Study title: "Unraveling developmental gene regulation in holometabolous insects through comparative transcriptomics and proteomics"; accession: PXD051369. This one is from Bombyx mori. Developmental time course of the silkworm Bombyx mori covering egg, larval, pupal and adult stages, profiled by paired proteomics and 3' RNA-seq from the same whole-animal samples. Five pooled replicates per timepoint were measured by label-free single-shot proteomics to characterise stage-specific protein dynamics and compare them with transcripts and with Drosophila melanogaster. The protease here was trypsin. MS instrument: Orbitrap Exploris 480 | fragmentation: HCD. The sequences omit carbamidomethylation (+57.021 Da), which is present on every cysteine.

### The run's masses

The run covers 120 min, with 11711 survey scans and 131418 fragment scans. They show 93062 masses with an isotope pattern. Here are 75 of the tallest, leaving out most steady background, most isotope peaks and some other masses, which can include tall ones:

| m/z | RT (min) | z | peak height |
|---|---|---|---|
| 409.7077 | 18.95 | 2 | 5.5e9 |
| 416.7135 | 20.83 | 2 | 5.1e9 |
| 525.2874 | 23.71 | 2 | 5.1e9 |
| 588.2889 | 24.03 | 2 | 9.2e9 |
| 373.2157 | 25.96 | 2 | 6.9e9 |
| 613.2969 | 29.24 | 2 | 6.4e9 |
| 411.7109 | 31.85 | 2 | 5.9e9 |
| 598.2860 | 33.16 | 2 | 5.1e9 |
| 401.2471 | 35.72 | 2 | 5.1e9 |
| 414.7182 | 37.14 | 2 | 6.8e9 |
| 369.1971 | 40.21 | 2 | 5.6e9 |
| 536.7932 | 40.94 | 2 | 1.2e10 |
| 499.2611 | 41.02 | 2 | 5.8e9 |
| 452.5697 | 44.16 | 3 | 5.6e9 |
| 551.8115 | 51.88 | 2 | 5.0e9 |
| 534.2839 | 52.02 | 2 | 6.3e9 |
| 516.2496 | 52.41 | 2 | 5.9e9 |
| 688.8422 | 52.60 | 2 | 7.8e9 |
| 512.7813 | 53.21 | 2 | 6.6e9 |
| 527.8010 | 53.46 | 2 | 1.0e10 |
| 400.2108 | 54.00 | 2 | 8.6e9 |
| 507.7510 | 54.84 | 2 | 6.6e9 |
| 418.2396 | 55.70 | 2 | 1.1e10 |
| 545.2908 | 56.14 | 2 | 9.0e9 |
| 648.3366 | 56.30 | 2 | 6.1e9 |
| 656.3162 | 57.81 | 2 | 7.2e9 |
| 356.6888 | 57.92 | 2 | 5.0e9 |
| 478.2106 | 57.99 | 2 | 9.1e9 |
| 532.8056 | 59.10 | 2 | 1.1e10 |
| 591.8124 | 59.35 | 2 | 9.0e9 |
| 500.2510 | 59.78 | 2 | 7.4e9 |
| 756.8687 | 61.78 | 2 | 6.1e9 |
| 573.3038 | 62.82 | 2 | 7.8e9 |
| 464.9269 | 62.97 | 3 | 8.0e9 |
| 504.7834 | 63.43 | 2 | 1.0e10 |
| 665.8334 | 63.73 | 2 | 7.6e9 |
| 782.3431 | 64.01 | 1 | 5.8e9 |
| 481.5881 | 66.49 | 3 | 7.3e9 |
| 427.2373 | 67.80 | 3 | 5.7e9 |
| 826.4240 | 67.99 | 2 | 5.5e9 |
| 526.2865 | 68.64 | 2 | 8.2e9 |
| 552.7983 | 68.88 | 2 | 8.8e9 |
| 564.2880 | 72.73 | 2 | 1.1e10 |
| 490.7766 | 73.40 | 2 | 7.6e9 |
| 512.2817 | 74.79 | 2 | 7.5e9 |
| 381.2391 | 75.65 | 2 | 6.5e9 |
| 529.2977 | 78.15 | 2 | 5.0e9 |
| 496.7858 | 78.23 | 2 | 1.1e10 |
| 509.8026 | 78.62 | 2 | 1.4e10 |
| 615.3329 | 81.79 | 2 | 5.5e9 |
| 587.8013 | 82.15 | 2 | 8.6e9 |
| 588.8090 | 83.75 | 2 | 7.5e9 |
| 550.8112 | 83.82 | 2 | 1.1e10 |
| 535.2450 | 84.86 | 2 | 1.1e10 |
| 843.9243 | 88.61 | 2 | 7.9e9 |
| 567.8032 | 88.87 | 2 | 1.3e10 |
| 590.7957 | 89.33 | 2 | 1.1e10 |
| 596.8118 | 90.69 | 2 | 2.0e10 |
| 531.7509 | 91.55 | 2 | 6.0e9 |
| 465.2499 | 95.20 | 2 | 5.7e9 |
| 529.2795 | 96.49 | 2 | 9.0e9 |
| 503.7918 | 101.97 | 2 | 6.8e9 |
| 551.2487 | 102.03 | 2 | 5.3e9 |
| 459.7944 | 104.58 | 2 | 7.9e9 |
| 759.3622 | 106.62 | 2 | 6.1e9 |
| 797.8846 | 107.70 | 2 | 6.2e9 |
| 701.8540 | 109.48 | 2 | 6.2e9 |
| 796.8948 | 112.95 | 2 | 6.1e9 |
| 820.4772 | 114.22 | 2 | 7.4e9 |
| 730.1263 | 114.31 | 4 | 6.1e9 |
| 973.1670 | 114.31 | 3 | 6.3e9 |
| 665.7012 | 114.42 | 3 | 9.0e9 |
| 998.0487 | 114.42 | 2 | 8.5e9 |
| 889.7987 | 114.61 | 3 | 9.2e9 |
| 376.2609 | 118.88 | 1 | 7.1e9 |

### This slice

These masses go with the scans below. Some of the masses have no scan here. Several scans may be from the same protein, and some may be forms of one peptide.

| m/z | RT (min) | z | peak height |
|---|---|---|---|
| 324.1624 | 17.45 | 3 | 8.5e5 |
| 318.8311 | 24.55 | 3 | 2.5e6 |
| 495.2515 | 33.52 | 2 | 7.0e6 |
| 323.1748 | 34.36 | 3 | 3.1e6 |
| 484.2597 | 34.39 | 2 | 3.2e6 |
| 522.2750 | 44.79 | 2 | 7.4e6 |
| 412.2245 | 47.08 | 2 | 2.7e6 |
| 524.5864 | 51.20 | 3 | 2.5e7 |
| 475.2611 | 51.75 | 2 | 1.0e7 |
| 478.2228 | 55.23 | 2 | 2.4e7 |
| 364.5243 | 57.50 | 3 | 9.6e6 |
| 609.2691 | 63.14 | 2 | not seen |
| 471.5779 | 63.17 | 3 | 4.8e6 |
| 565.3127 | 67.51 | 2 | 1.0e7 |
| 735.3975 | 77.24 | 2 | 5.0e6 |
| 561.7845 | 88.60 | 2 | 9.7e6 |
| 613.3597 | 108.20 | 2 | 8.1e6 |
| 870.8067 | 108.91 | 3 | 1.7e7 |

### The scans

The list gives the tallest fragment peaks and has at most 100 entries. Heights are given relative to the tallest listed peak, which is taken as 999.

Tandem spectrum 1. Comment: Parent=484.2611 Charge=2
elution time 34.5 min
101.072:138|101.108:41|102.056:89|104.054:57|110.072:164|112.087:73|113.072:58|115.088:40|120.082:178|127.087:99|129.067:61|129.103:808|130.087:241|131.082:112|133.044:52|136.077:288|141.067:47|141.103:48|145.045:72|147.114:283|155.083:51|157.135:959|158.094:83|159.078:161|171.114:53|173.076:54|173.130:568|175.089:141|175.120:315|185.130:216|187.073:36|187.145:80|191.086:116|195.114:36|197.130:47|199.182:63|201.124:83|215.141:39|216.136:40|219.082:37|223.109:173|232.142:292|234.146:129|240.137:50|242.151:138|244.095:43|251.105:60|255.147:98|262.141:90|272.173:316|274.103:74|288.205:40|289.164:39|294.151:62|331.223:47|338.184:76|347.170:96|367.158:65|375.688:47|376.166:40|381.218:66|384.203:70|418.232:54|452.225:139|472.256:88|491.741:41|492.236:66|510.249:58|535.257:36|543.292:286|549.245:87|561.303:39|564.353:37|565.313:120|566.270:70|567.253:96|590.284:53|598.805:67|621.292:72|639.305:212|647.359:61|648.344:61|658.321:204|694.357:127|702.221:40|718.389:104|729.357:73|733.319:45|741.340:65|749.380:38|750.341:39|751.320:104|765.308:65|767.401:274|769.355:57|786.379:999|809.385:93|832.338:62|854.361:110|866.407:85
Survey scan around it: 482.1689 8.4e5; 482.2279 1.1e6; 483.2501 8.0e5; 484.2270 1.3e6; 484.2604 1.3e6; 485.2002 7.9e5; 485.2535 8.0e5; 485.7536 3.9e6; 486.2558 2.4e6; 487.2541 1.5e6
Candidates, best first:
1. SLKEEFSK, 99%
From: Bm44 (Bm44, Q75RW2)
Peaks accounted for:
* 101.11 = immonium K
* 102.06 = immonium E
* 120.08 = immonium F
* 129.10 = y1-H2O
* 130.09 = y1-NH3
* 147.11 = y1
* 173.13 = a2
* 201.12 = b2
* 216.14 = y2-H2O
* 234.15 = y2
* 375.69 = y6-NH3 2+
* 381.22 = y3
* 384.20 = y6 2+
* 621.29 = y5-H2O
* 639.31 = y5
* 749.38 = y6-H2O
* 767.40 = y6

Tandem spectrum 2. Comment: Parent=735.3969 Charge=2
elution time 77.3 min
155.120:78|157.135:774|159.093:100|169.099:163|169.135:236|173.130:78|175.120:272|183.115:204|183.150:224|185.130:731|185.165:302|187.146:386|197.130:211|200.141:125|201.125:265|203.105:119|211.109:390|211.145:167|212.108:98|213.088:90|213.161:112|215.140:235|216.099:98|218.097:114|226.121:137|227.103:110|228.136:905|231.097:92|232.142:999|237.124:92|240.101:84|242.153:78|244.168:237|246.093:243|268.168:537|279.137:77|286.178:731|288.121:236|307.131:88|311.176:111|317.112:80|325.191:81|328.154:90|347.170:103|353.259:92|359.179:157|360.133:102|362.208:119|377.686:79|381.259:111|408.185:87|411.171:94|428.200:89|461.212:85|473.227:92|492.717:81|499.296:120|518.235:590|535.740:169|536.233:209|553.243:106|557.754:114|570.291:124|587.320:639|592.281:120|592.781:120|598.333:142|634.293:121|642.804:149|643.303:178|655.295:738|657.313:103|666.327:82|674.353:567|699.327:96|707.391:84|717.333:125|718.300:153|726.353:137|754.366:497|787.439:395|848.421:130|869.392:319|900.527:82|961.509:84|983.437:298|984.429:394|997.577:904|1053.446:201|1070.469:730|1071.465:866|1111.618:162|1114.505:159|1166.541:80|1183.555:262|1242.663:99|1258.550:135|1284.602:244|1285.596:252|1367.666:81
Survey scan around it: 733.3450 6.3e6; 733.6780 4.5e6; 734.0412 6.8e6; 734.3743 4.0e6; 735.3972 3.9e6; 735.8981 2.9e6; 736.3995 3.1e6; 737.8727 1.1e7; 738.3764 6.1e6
Candidates, best first:
1. INMNPIISPQTNK, 99%
From: Bm44 (Bm44, Q75RW2)
Peaks accounted for:
* 200.14 = a2
* 211.11 = b2-NH3
* 228.14 = b2
* 325.19 = internal NPI
* 359.18 = b3
* 362.21 = y3
* 473.23 = b4
* 499.30 = y9 2+
* 553.24 = b5-NH3
* 570.29 = y5-NH3
* 587.32 = y5
* 666.33 = b6-NH3
* 674.35 = y6
* 787.44 = y7
* 900.53 = y8
* 997.58 = y9
* 1111.62 = y10
* 1242.66 = y11

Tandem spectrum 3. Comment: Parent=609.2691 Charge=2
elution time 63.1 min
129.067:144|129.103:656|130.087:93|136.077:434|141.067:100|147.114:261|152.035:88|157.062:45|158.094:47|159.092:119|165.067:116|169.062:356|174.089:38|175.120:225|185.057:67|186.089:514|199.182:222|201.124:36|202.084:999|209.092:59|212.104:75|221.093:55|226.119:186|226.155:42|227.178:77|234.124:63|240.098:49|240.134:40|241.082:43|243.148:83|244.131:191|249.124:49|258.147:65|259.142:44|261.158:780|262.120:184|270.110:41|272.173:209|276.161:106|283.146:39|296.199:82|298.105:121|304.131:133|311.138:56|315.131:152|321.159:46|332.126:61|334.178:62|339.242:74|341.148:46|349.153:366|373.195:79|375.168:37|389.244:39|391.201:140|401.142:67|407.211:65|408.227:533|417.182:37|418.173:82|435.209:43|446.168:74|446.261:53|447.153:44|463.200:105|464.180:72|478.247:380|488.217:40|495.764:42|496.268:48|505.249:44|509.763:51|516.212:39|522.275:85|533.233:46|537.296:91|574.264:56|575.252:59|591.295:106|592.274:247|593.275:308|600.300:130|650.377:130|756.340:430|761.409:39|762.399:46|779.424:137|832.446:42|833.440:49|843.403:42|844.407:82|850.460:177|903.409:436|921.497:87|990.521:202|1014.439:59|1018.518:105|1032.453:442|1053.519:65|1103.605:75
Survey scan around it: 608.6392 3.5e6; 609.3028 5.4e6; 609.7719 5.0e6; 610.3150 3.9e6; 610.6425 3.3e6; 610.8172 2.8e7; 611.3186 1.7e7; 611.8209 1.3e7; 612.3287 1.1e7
Candidates, best first:
1. GQEFYDAMTR, 99%
From: Bm44 (Bm44, Q75RW2)
Peaks accounted for:
* 136.08 = immonium Y
* 158.09 = a2
* 169.06 = b2-NH3
* 175.12 = y1
* 186.09 = b2
* 259.14 = y2-NH3
* 298.11 = b3-NH3
* 315.13 = b3
* 407.21 = y3
* 478.25 = y4
* 593.28 = y5
* 756.34 = y6
* 903.41 = y7
* 1014.44 = y8-H2O
* 1032.45 = y8

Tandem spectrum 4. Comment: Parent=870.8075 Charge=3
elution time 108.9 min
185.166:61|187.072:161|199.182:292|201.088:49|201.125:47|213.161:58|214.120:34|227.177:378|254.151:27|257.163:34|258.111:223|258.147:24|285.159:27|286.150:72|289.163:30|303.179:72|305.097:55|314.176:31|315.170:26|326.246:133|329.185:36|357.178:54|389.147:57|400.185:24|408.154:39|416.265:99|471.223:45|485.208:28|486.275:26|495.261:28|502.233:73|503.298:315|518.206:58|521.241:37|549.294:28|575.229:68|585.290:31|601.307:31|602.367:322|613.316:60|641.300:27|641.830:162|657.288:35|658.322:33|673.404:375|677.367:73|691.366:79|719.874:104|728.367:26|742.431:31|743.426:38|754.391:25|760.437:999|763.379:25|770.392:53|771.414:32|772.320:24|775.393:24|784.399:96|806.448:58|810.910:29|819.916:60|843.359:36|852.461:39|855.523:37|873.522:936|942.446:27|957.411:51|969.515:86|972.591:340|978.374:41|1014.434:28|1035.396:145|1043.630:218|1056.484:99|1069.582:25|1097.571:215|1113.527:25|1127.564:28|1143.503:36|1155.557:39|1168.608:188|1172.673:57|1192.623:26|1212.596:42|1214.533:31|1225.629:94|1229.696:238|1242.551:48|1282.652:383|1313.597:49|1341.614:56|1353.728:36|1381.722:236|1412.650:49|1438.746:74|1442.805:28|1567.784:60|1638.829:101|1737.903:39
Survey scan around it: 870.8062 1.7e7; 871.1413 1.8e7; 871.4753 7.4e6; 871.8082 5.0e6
Candidates, best first:
1. ILVVEDHYQAGGVGEAVLSAVSLQR, 75%
Peaks accounted for:
* 185.17 = internal LV-CO
* 187.07 = internal GE
* 199.18 = a2
* 201.09 = internal EA
* 201.13 = internal LS
* 213.16 = internal LV
* 214.12 = internal GGV
* 227.18 = b2
* 258.11 = internal GEA
* 258.15 = internal SAV
* 285.16 = internal AGGV
* 286.15 = y2-NH3
* 303.18 = y2
* 326.25 = b3
* 329.19 = internal SLQ
* 357.18 = internal VGEA
* 416.27 = y3
* 486.28 = y4-NH3
* 503.30 = y4
* 549.29 = b9 2+
* 602.37 = y5
* 613.32 = b11 2+
* 641.83 = b12 2+
* 673.40 = y6
* 691.37 = b13 2+
* 719.87 = b14 2+
* 742.43 = y7-H2O
* 760.44 = y7
* 775.39 = b15-H2O 2+
* 784.40 = b15 2+
* 806.45 = b7
* 810.91 = b16-H2O 2+
* 819.92 = b16 2+
* 873.52 = y8
* 969.52 = b8
* 972.59 = y9
* 1043.63 = y10
* 1069.58 = a9
* 1097.57 = b9
* 1168.61 = b10
* 1172.67 = y11
* 1192.62 = y23 2+
* 1225.63 = b11
* 1229.70 = y12
* 1282.65 = b12
* 1353.73 = a13
* 1381.72 = b13
* 1438.75 = b14
* 1442.81 = y15
* 1567.78 = b15
* 1638.83 = b16
* 1737.90 = b17

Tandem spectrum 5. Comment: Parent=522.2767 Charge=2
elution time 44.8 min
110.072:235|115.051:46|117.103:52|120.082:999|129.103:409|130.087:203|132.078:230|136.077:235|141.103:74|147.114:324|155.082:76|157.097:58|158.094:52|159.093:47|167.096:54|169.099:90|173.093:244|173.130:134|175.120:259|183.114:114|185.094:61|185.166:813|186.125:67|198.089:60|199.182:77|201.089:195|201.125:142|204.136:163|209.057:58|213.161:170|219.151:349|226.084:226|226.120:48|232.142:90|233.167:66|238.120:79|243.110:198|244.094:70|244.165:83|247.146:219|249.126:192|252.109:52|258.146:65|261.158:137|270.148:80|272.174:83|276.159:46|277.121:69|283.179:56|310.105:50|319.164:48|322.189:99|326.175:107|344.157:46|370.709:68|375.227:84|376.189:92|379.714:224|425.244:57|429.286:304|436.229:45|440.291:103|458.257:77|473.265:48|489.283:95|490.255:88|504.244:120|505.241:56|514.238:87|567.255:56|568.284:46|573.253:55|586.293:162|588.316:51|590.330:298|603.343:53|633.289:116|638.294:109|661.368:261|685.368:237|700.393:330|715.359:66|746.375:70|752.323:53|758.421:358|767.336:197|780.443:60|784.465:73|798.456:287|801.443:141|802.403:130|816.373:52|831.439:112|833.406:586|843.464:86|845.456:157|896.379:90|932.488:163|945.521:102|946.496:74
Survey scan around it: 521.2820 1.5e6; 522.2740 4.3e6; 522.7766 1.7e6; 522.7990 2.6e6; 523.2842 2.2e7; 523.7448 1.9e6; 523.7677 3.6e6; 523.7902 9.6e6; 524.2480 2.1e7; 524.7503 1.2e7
Candidates, best first:
1. NQTPLDVEK, 90%
From: apyrase (A0A8R2QYU6)
Peaks accounted for:
* 129.10 = y1-H2O
* 130.09 = y1-NH3
* 147.11 = y1
* 226.08 = b2-NH3
* 243.11 = b2
* 258.15 = y2-H2O
* 276.16 = y2
* 344.16 = b3
* 375.23 = y3
* 490.26 = y4
* 603.34 = y5
* 700.39 = y6
* 801.44 = y7

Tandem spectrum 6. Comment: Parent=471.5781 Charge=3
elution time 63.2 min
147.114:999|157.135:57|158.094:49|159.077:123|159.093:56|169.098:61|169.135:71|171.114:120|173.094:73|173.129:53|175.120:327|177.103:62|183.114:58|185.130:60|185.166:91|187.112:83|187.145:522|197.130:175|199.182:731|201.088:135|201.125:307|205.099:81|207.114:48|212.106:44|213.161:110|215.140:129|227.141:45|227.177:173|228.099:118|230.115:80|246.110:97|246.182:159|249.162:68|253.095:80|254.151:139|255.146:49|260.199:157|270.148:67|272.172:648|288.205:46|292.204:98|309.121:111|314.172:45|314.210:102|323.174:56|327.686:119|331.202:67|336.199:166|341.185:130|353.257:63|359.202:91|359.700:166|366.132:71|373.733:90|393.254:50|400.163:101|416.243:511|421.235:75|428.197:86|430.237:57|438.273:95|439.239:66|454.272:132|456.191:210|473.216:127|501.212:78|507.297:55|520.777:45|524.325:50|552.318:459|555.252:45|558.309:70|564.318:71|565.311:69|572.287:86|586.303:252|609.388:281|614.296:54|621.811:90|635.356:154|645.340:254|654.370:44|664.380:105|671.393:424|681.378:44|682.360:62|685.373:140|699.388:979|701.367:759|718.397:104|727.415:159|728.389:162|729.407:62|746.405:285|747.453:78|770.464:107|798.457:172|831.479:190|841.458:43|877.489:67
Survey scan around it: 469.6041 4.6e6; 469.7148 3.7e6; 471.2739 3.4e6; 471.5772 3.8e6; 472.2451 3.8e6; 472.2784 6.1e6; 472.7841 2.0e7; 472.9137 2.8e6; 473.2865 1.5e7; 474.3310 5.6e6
Candidates, best first:
1. AVSDYMHHALLR, 90%
From: Kinesin-like protein (MCAK, L8B3Q2)
Peaks accounted for:
* 158.09 = y1-NH3
* 171.11 = b2
* 175.12 = y1
* 288.21 = y2
* 520.78 = y8 2+
* 609.39 = y5
* 621.81 = y10 2+
* 877.49 = y7

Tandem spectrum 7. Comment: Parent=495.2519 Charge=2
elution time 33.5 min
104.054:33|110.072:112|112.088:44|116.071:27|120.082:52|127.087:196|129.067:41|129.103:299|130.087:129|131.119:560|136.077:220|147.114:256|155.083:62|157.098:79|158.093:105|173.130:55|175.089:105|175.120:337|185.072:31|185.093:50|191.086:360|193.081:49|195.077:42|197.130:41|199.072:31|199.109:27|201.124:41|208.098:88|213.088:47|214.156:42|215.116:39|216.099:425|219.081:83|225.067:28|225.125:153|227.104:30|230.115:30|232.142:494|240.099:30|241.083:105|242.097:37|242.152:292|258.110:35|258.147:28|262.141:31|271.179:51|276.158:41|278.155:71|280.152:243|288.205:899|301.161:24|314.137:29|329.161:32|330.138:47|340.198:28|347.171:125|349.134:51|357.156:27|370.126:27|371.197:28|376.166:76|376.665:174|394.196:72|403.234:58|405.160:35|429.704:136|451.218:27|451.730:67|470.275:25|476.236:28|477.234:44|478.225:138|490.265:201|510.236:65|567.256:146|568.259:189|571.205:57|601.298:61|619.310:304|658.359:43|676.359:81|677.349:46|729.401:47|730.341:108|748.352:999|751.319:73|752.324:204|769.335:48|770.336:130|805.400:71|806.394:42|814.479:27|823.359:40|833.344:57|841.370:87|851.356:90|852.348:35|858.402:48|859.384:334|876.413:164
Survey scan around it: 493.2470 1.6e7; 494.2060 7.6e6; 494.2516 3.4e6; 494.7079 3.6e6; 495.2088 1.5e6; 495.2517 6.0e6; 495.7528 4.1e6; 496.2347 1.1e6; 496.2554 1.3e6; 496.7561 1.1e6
Candidates, best first:
1. LQEESDLR, 99%
From: Eukaryotic translation initiation factor 3 subunit J (Q0ZB73)
Peaks accounted for:
* 112.09 = immonium R-NH3
* 158.09 = y1-NH3
* 175.12 = y1
* 214.16 = a2
* 225.13 = b2-NH3
* 242.15 = b2
* 271.18 = y2-NH3
* 288.21 = y2
* 371.20 = b3
* 403.23 = y3
* 429.70 = y7-H2O 2+
* 490.27 = y4
* 601.30 = y5-H2O
* 619.31 = y5
* 730.34 = y6-H2O
* 748.35 = y6
* 858.40 = y7-H2O
* 859.38 = y7-NH3
* 876.41 = y7

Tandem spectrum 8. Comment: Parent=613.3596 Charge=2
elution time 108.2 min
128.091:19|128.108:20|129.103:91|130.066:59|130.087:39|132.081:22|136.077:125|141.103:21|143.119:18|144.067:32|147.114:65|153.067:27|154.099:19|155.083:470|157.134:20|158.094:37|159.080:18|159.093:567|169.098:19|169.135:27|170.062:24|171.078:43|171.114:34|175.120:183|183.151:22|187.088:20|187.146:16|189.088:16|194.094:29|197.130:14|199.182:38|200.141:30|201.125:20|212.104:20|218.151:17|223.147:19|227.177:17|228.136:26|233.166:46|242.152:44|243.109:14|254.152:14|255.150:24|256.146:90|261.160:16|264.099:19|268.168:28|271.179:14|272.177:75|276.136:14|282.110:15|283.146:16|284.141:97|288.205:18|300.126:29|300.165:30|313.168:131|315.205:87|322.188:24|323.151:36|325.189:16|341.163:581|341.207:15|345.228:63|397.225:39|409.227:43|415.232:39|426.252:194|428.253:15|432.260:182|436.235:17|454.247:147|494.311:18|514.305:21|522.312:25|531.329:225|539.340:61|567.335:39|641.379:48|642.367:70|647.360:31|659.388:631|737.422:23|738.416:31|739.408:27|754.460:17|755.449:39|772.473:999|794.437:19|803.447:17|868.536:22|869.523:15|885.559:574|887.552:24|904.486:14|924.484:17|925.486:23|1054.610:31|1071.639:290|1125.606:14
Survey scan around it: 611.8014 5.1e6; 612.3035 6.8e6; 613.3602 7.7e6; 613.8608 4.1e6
Candidates, best first:
1. GPWLLQVSGLR, 99%
From: apyrase (A0A8R2QYU6)
Peaks accounted for:
* 143.12 = internal GL-CO
* 155.08 = b2
* 158.09 = y1-NH3
* 159.09 = immonium W
* 171.11 = internal GL
* 175.12 = y1
* 199.18 = internal LL-CO
* 200.14 = internal QV-CO
* 227.18 = internal LL
* 228.14 = internal QV
* 242.15 = internal LQ
* 256.15 = internal PW-CO
* 271.18 = y2-NH3
* 284.14 = internal PW
* 288.21 = y2
* 313.17 = a3
* 323.15 = b3-H2O
* 341.16 = b3
* 345.23 = y3
* 397.23 = internal PWL
* 415.23 = y4-NH3
* 426.25 = a4
* 428.25 = internal LQVS
* 432.26 = y4
* 436.24 = b4-H2O
* 454.25 = b4
* 514.31 = y5-NH3
* 531.33 = y5
* 539.34 = a5
* 567.34 = b5
* 641.38 = y6-H2O
* 642.37 = y6-NH3
* 659.39 = y6
* 754.46 = y7-H2O
* 755.45 = y7-NH3
* 772.47 = y7
* 868.54 = y8-NH3
* 885.56 = y8
* 1054.61 = y9-NH3
* 1071.64 = y9

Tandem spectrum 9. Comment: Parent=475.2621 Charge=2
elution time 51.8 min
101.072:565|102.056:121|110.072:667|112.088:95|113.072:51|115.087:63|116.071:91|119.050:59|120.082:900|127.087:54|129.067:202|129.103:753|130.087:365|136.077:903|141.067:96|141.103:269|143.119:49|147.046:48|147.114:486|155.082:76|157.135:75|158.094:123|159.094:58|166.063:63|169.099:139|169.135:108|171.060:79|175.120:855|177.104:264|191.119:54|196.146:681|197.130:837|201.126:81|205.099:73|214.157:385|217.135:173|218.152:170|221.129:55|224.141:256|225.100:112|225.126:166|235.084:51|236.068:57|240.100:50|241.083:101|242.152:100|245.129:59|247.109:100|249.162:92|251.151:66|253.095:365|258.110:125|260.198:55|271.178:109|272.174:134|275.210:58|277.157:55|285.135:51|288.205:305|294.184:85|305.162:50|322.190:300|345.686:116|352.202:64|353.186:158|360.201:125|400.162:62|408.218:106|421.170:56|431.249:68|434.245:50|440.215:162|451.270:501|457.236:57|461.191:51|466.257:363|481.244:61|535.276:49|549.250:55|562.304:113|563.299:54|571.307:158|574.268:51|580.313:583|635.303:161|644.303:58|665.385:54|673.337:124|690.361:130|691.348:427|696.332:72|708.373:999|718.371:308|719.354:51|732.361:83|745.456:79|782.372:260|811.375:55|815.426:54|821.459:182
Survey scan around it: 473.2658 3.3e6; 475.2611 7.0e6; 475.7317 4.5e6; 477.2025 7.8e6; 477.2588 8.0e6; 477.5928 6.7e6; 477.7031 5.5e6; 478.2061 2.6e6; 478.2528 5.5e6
Candidates, best first:
1. QLQEYIR, 99%
From: Bm44 (Bm44, Q75RW2)
Peaks accounted for:
* 101.07 = a1
* 102.06 = immonium E
* 112.09 = immonium R-NH3
* 136.08 = immonium Y
* 158.09 = y1-NH3
* 175.12 = y1
* 214.16 = a2
* 224.14 = b2-H2O
* 225.13 = b2-NH3
* 242.15 = b2
* 271.18 = y2-NH3
* 288.21 = y2
* 345.69 = y5-H2O 2+
* 352.20 = b3-H2O
* 353.19 = b3-NH3
* 434.25 = y3-NH3
* 451.27 = y3
* 466.26 = prec-H2O 2+
* 481.24 = b4-H2O
* 562.30 = y4-H2O
* 580.31 = y4
* 644.30 = b5-H2O
* 690.36 = y5-H2O
* 691.35 = y5-NH3
* 708.37 = y5
* 821.46 = y6

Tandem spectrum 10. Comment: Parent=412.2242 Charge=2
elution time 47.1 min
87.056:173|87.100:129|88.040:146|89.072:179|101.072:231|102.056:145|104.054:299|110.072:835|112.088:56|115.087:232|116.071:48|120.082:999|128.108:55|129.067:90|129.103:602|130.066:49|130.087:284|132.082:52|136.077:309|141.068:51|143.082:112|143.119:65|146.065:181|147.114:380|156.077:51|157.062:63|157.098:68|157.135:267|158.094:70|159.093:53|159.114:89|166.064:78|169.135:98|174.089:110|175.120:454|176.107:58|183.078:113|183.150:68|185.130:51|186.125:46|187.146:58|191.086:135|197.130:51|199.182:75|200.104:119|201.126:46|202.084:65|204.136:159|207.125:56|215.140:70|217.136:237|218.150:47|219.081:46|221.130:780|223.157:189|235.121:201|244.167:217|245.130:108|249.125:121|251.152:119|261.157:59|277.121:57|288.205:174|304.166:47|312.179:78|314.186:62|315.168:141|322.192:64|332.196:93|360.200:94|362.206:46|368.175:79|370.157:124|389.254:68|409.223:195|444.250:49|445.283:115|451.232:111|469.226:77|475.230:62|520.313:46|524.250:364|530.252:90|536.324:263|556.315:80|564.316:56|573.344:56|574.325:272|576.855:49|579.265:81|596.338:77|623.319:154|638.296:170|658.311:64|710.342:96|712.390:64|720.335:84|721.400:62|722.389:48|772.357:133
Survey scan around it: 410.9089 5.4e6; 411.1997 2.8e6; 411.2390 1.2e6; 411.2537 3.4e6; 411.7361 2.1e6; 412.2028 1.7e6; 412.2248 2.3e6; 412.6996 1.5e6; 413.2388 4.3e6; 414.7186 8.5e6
Candidates, best first:
1. TFELQGK with an M+1 precursor, 98%
From: apyrase (A0A8R2QYU6)
Peaks accounted for:
* 101.07 = immonium Q
* 102.06 = immonium E
* 120.08 = immonium F
* 129.10 = y1-H2O
* 130.09 = y1-NH3
* 147.11 = y1
* 186.13 = y2-H2O
* 204.14 = y2
* 221.13 = a2
* 249.13 = b2
* 314.19 = y3-H2O
* 315.17 = y3-NH3
* 332.20 = y3
* 445.28 = y4
* 556.32 = y5-H2O
* 574.33 = y5
* 721.40 = y6

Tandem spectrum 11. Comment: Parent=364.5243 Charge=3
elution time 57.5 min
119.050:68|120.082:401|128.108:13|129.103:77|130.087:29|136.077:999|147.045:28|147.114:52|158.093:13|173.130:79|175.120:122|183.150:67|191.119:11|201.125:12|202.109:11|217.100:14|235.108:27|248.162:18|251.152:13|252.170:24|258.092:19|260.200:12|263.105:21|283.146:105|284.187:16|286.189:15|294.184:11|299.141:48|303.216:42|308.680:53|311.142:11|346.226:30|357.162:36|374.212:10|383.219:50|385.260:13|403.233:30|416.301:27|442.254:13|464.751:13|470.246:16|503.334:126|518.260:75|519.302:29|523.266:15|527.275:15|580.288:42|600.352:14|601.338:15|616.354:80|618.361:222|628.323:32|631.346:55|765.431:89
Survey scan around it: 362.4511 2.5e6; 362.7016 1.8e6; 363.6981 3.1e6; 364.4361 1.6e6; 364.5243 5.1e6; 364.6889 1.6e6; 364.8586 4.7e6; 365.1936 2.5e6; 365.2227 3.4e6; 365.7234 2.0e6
Candidates, best first:
1. YYFDSIKR, 99%
From: Bm44 (Bm44, Q75RW2)
Peaks accounted for:
* 120.08 = immonium F
* 136.08 = immonium Y
* 158.09 = y1-NH3
* 173.13 = internal SI-CO
* 175.12 = y1
* 201.13 = internal SI
* 235.11 = internal FD-CO
* 252.17 = y4 2+
* 263.11 = internal FD
* 283.15 = internal YF-CO
* 286.19 = y2-NH3
* 299.14 = a2
* 303.22 = y2
* 311.14 = internal YF
* 374.21 = y6-H2O 2+
* 383.22 = y6 2+
* 416.30 = y3
* 464.75 = y7 2+
* 503.33 = y4
* 600.35 = y5-H2O
* 601.34 = y5-NH3
* 618.36 = y5
* 765.43 = y6

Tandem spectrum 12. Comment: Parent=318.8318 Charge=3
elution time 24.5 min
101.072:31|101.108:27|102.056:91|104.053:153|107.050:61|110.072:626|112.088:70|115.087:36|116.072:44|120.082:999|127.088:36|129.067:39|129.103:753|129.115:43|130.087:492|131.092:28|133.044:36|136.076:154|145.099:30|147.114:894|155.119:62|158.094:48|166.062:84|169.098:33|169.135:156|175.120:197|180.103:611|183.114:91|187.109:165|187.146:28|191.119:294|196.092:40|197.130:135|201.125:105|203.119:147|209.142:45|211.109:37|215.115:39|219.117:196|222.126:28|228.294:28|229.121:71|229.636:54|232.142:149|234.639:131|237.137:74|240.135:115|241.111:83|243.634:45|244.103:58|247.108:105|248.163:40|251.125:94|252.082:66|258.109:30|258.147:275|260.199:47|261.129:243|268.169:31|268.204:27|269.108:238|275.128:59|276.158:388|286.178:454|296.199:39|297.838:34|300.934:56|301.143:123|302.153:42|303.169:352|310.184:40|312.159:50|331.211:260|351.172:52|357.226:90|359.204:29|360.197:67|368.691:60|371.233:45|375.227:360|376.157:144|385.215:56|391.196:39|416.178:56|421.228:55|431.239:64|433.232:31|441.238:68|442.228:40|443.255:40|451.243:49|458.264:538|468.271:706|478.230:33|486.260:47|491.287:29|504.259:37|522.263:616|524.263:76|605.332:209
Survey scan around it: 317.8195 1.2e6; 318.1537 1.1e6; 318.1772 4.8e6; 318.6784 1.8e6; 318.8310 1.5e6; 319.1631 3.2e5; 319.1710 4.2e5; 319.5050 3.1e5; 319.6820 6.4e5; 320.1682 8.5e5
Candidates, best first:
1. AFMHHVGR, 99%
From: Bm44 (Bm44, Q75RW2)
Peaks accounted for:
* 104.05 = immonium M
* 110.07 = immonium H
* 112.09 = immonium R-NH3
* 120.08 = immonium F
* 129.12 = immonium R
* 158.09 = y1-NH3
* 175.12 = y1
* 191.12 = a2
* 215.12 = y2-NH3
* 219.12 = b2
* 232.14 = y2
* 234.64 = y4 2+
* 303.17 = y5 2+
* 331.21 = y3
* 368.69 = y6 2+
* 416.18 = internal FMH
* 442.23 = y7 2+
* 451.24 = y4-NH3
* 468.27 = y4
* 605.33 = y5

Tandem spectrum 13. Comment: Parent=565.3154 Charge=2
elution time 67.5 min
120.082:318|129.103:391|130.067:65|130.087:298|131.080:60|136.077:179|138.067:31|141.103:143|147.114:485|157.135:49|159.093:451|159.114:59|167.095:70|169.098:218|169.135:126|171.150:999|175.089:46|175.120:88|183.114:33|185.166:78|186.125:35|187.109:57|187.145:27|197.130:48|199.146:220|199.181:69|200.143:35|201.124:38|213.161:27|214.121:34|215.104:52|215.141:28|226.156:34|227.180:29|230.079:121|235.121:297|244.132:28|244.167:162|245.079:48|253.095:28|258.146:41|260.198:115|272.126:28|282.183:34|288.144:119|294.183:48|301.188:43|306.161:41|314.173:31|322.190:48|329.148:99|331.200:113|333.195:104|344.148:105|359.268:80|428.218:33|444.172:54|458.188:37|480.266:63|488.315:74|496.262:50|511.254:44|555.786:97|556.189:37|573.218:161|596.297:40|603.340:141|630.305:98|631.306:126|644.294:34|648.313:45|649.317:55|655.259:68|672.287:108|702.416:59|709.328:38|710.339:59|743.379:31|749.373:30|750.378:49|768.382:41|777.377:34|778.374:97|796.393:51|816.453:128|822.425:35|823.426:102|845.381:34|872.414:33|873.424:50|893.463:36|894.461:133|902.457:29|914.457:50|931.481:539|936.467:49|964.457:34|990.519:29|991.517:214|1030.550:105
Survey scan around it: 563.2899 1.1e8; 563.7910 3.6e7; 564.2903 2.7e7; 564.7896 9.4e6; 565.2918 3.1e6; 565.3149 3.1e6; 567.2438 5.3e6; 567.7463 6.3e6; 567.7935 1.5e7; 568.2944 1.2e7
Candidates, best first:
1. VVDNVDEVLK, 90%
From: Kinesin-like protein (MCAK, L8B3Q2)
Peaks accounted for:
* 129.10 = y1-H2O
* 130.09 = y1-NH3
* 147.11 = y1
* 171.15 = a2
* 199.15 = b2
* 260.20 = y2
* 314.17 = b3
* 329.15 = internal VDN
* 344.15 = internal VDE
* 359.27 = y3
* 428.22 = b4
* 488.32 = y4
* 603.34 = y5
* 702.42 = y6
* 816.45 = y7
* 914.46 = y8-NH3
* 931.48 = y8
* 1030.55 = y9
Another precursor seems to contribute: HPALNDFWK/2 at m/z 564.28, with b2 235.12, b3 306.16, y2 333.20, y3 480.27, b6 648.31, y6 822.43, y7 893.46, y8 990.52

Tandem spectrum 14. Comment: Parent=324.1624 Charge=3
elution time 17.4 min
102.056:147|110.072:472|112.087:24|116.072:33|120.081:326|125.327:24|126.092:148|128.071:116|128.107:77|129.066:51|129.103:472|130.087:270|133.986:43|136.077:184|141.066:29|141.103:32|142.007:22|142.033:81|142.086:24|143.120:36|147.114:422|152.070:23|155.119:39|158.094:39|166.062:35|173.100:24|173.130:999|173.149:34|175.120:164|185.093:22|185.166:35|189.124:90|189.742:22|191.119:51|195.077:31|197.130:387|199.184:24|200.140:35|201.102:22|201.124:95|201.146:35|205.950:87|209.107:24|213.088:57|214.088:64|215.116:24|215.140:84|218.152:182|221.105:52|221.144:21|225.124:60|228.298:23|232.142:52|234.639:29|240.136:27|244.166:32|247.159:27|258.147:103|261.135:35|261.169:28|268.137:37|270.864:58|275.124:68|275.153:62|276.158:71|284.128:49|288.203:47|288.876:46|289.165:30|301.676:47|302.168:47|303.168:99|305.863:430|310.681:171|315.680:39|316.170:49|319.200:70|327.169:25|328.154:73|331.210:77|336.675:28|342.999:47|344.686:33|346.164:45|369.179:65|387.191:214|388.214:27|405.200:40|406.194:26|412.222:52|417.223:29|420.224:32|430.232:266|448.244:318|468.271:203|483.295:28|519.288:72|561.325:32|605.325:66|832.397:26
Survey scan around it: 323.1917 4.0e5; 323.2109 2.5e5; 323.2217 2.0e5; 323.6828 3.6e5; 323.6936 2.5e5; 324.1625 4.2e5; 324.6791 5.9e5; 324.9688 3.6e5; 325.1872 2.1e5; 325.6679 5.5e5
Compared with scan 12, this peptide measures about 15.99 Da heavier. The peaks in common include that scan's y1, y2, y3, y4, y4 2+, y5 and y5 2+.
Candidates, best first:
1. AFM(ox)HHVGR, 98%
From: Bm44 (Bm44, Q75RW2)
Peaks accounted for:
* 110.07 = immonium H
* 112.09 = immonium R-NH3
* 120.08 = immonium F
* 158.09 = y1-NH3
* 175.12 = y1
* 191.12 = a2
* 201.10 = b2-H2O
* 215.12 = y2-NH3
* 232.14 = y2
* 234.64 = y4 2+
* 303.17 = y5 2+
* 331.21 = y3
* 468.27 = y4
* 605.33 = y5

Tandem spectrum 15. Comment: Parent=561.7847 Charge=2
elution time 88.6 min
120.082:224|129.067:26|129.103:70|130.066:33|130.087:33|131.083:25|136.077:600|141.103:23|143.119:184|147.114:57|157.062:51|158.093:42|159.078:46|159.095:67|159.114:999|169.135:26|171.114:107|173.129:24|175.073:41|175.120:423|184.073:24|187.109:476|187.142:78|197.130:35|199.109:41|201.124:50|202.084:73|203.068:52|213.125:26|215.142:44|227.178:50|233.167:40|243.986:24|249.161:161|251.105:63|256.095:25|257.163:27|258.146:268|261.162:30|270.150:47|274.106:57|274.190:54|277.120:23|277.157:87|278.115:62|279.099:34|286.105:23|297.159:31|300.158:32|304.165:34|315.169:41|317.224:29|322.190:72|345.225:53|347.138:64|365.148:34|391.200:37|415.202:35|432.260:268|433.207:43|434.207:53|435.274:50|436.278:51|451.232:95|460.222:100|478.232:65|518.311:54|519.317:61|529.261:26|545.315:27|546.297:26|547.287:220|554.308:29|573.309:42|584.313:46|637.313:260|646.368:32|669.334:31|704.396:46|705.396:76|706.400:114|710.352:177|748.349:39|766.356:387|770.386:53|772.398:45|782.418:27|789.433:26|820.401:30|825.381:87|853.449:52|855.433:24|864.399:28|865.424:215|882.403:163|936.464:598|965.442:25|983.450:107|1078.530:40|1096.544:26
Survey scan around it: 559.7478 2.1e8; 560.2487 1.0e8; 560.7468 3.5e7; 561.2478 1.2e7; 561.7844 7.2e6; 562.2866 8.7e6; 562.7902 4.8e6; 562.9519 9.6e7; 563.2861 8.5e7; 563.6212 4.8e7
Candidates, best first:
1. SVAVEWFER, 99%
From: Kinesin-like protein (MCAK, L8B3Q2)
Peaks accounted for:
* 120.08 = immonium F
* 143.12 = internal VA-CO
* 158.09 = y1-NH3
* 159.10 = immonium W
* 159.11 = a2
* 171.11 = internal VA
* 175.12 = y1
* 187.11 = b2
* 258.15 = b3
* 277.12 = internal FE
* 300.16 = internal AVE
* 304.17 = y2
* 415.20 = internal VEW
* 434.21 = y3-NH3
* 451.23 = y3
* 460.22 = y7-NH3 2+
* 637.31 = y4
* 748.35 = y5-H2O
* 766.36 = y5
* 865.42 = y6
* 936.46 = y7

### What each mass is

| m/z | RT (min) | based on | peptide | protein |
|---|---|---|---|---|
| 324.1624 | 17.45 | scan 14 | AFM(ox)HHVGR | Bm44 |
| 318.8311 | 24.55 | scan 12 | AFMHHVGR | Bm44 |
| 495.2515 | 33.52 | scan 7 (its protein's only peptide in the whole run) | LQEESDLR | Eukaryotic translation initiation factor 3 subunit J (Q0ZB73) (rests on one peptide) |
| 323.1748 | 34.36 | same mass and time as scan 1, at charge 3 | SLKEEFSK | Bm44 |
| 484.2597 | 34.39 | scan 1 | SLKEEFSK | Bm44 |
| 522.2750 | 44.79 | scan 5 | NQTPLDVEK | apyrase (A0A8R2QYU6) |
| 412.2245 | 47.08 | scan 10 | TFELQGK with an M+1 precursor | apyrase (A0A8R2QYU6) |
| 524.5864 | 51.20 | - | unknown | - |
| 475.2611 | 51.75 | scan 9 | QLQEYIR | Bm44 |
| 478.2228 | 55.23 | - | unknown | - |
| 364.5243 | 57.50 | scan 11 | YYFDSIKR | Bm44 |
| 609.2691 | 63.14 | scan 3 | GQEFYDAMTR | Bm44 |
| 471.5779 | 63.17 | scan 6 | AVSDYMHHALLR | MCAK |
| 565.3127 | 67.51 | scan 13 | VVDNVDEVLK | MCAK |
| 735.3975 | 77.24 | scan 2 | INMNPIISPQTNK | Bm44 |
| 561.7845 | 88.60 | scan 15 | SVAVEWFER | MCAK |
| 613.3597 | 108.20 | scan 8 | GPWLLQVSGLR | apyrase (A0A8R2QYU6) |
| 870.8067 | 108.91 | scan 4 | ILVVEDHYQAGGVGEAVLSAVSLQR (uncertain) | - |

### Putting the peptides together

- Scans 1, 2, 3, 9, 11, 12 and 14: 6 peptides of Bm44 (Bm44, Q75RW2). These scans cover residues 136-143, 149-163, 191-203, 223-232 and 326-333 of its 341 residues.
- Scans 5, 8 and 10: 3 peptides of apyrase (A0A8R2QYU6). These scans cover residues 454-460, 481-491 and 512-520 of its 579 residues.
- Scans 6, 13 and 15: 3 peptides of Kinesin-like protein (MCAK, L8B3Q2). These scans cover residues 37-45, 449-458 and 665-676 of its 735 residues.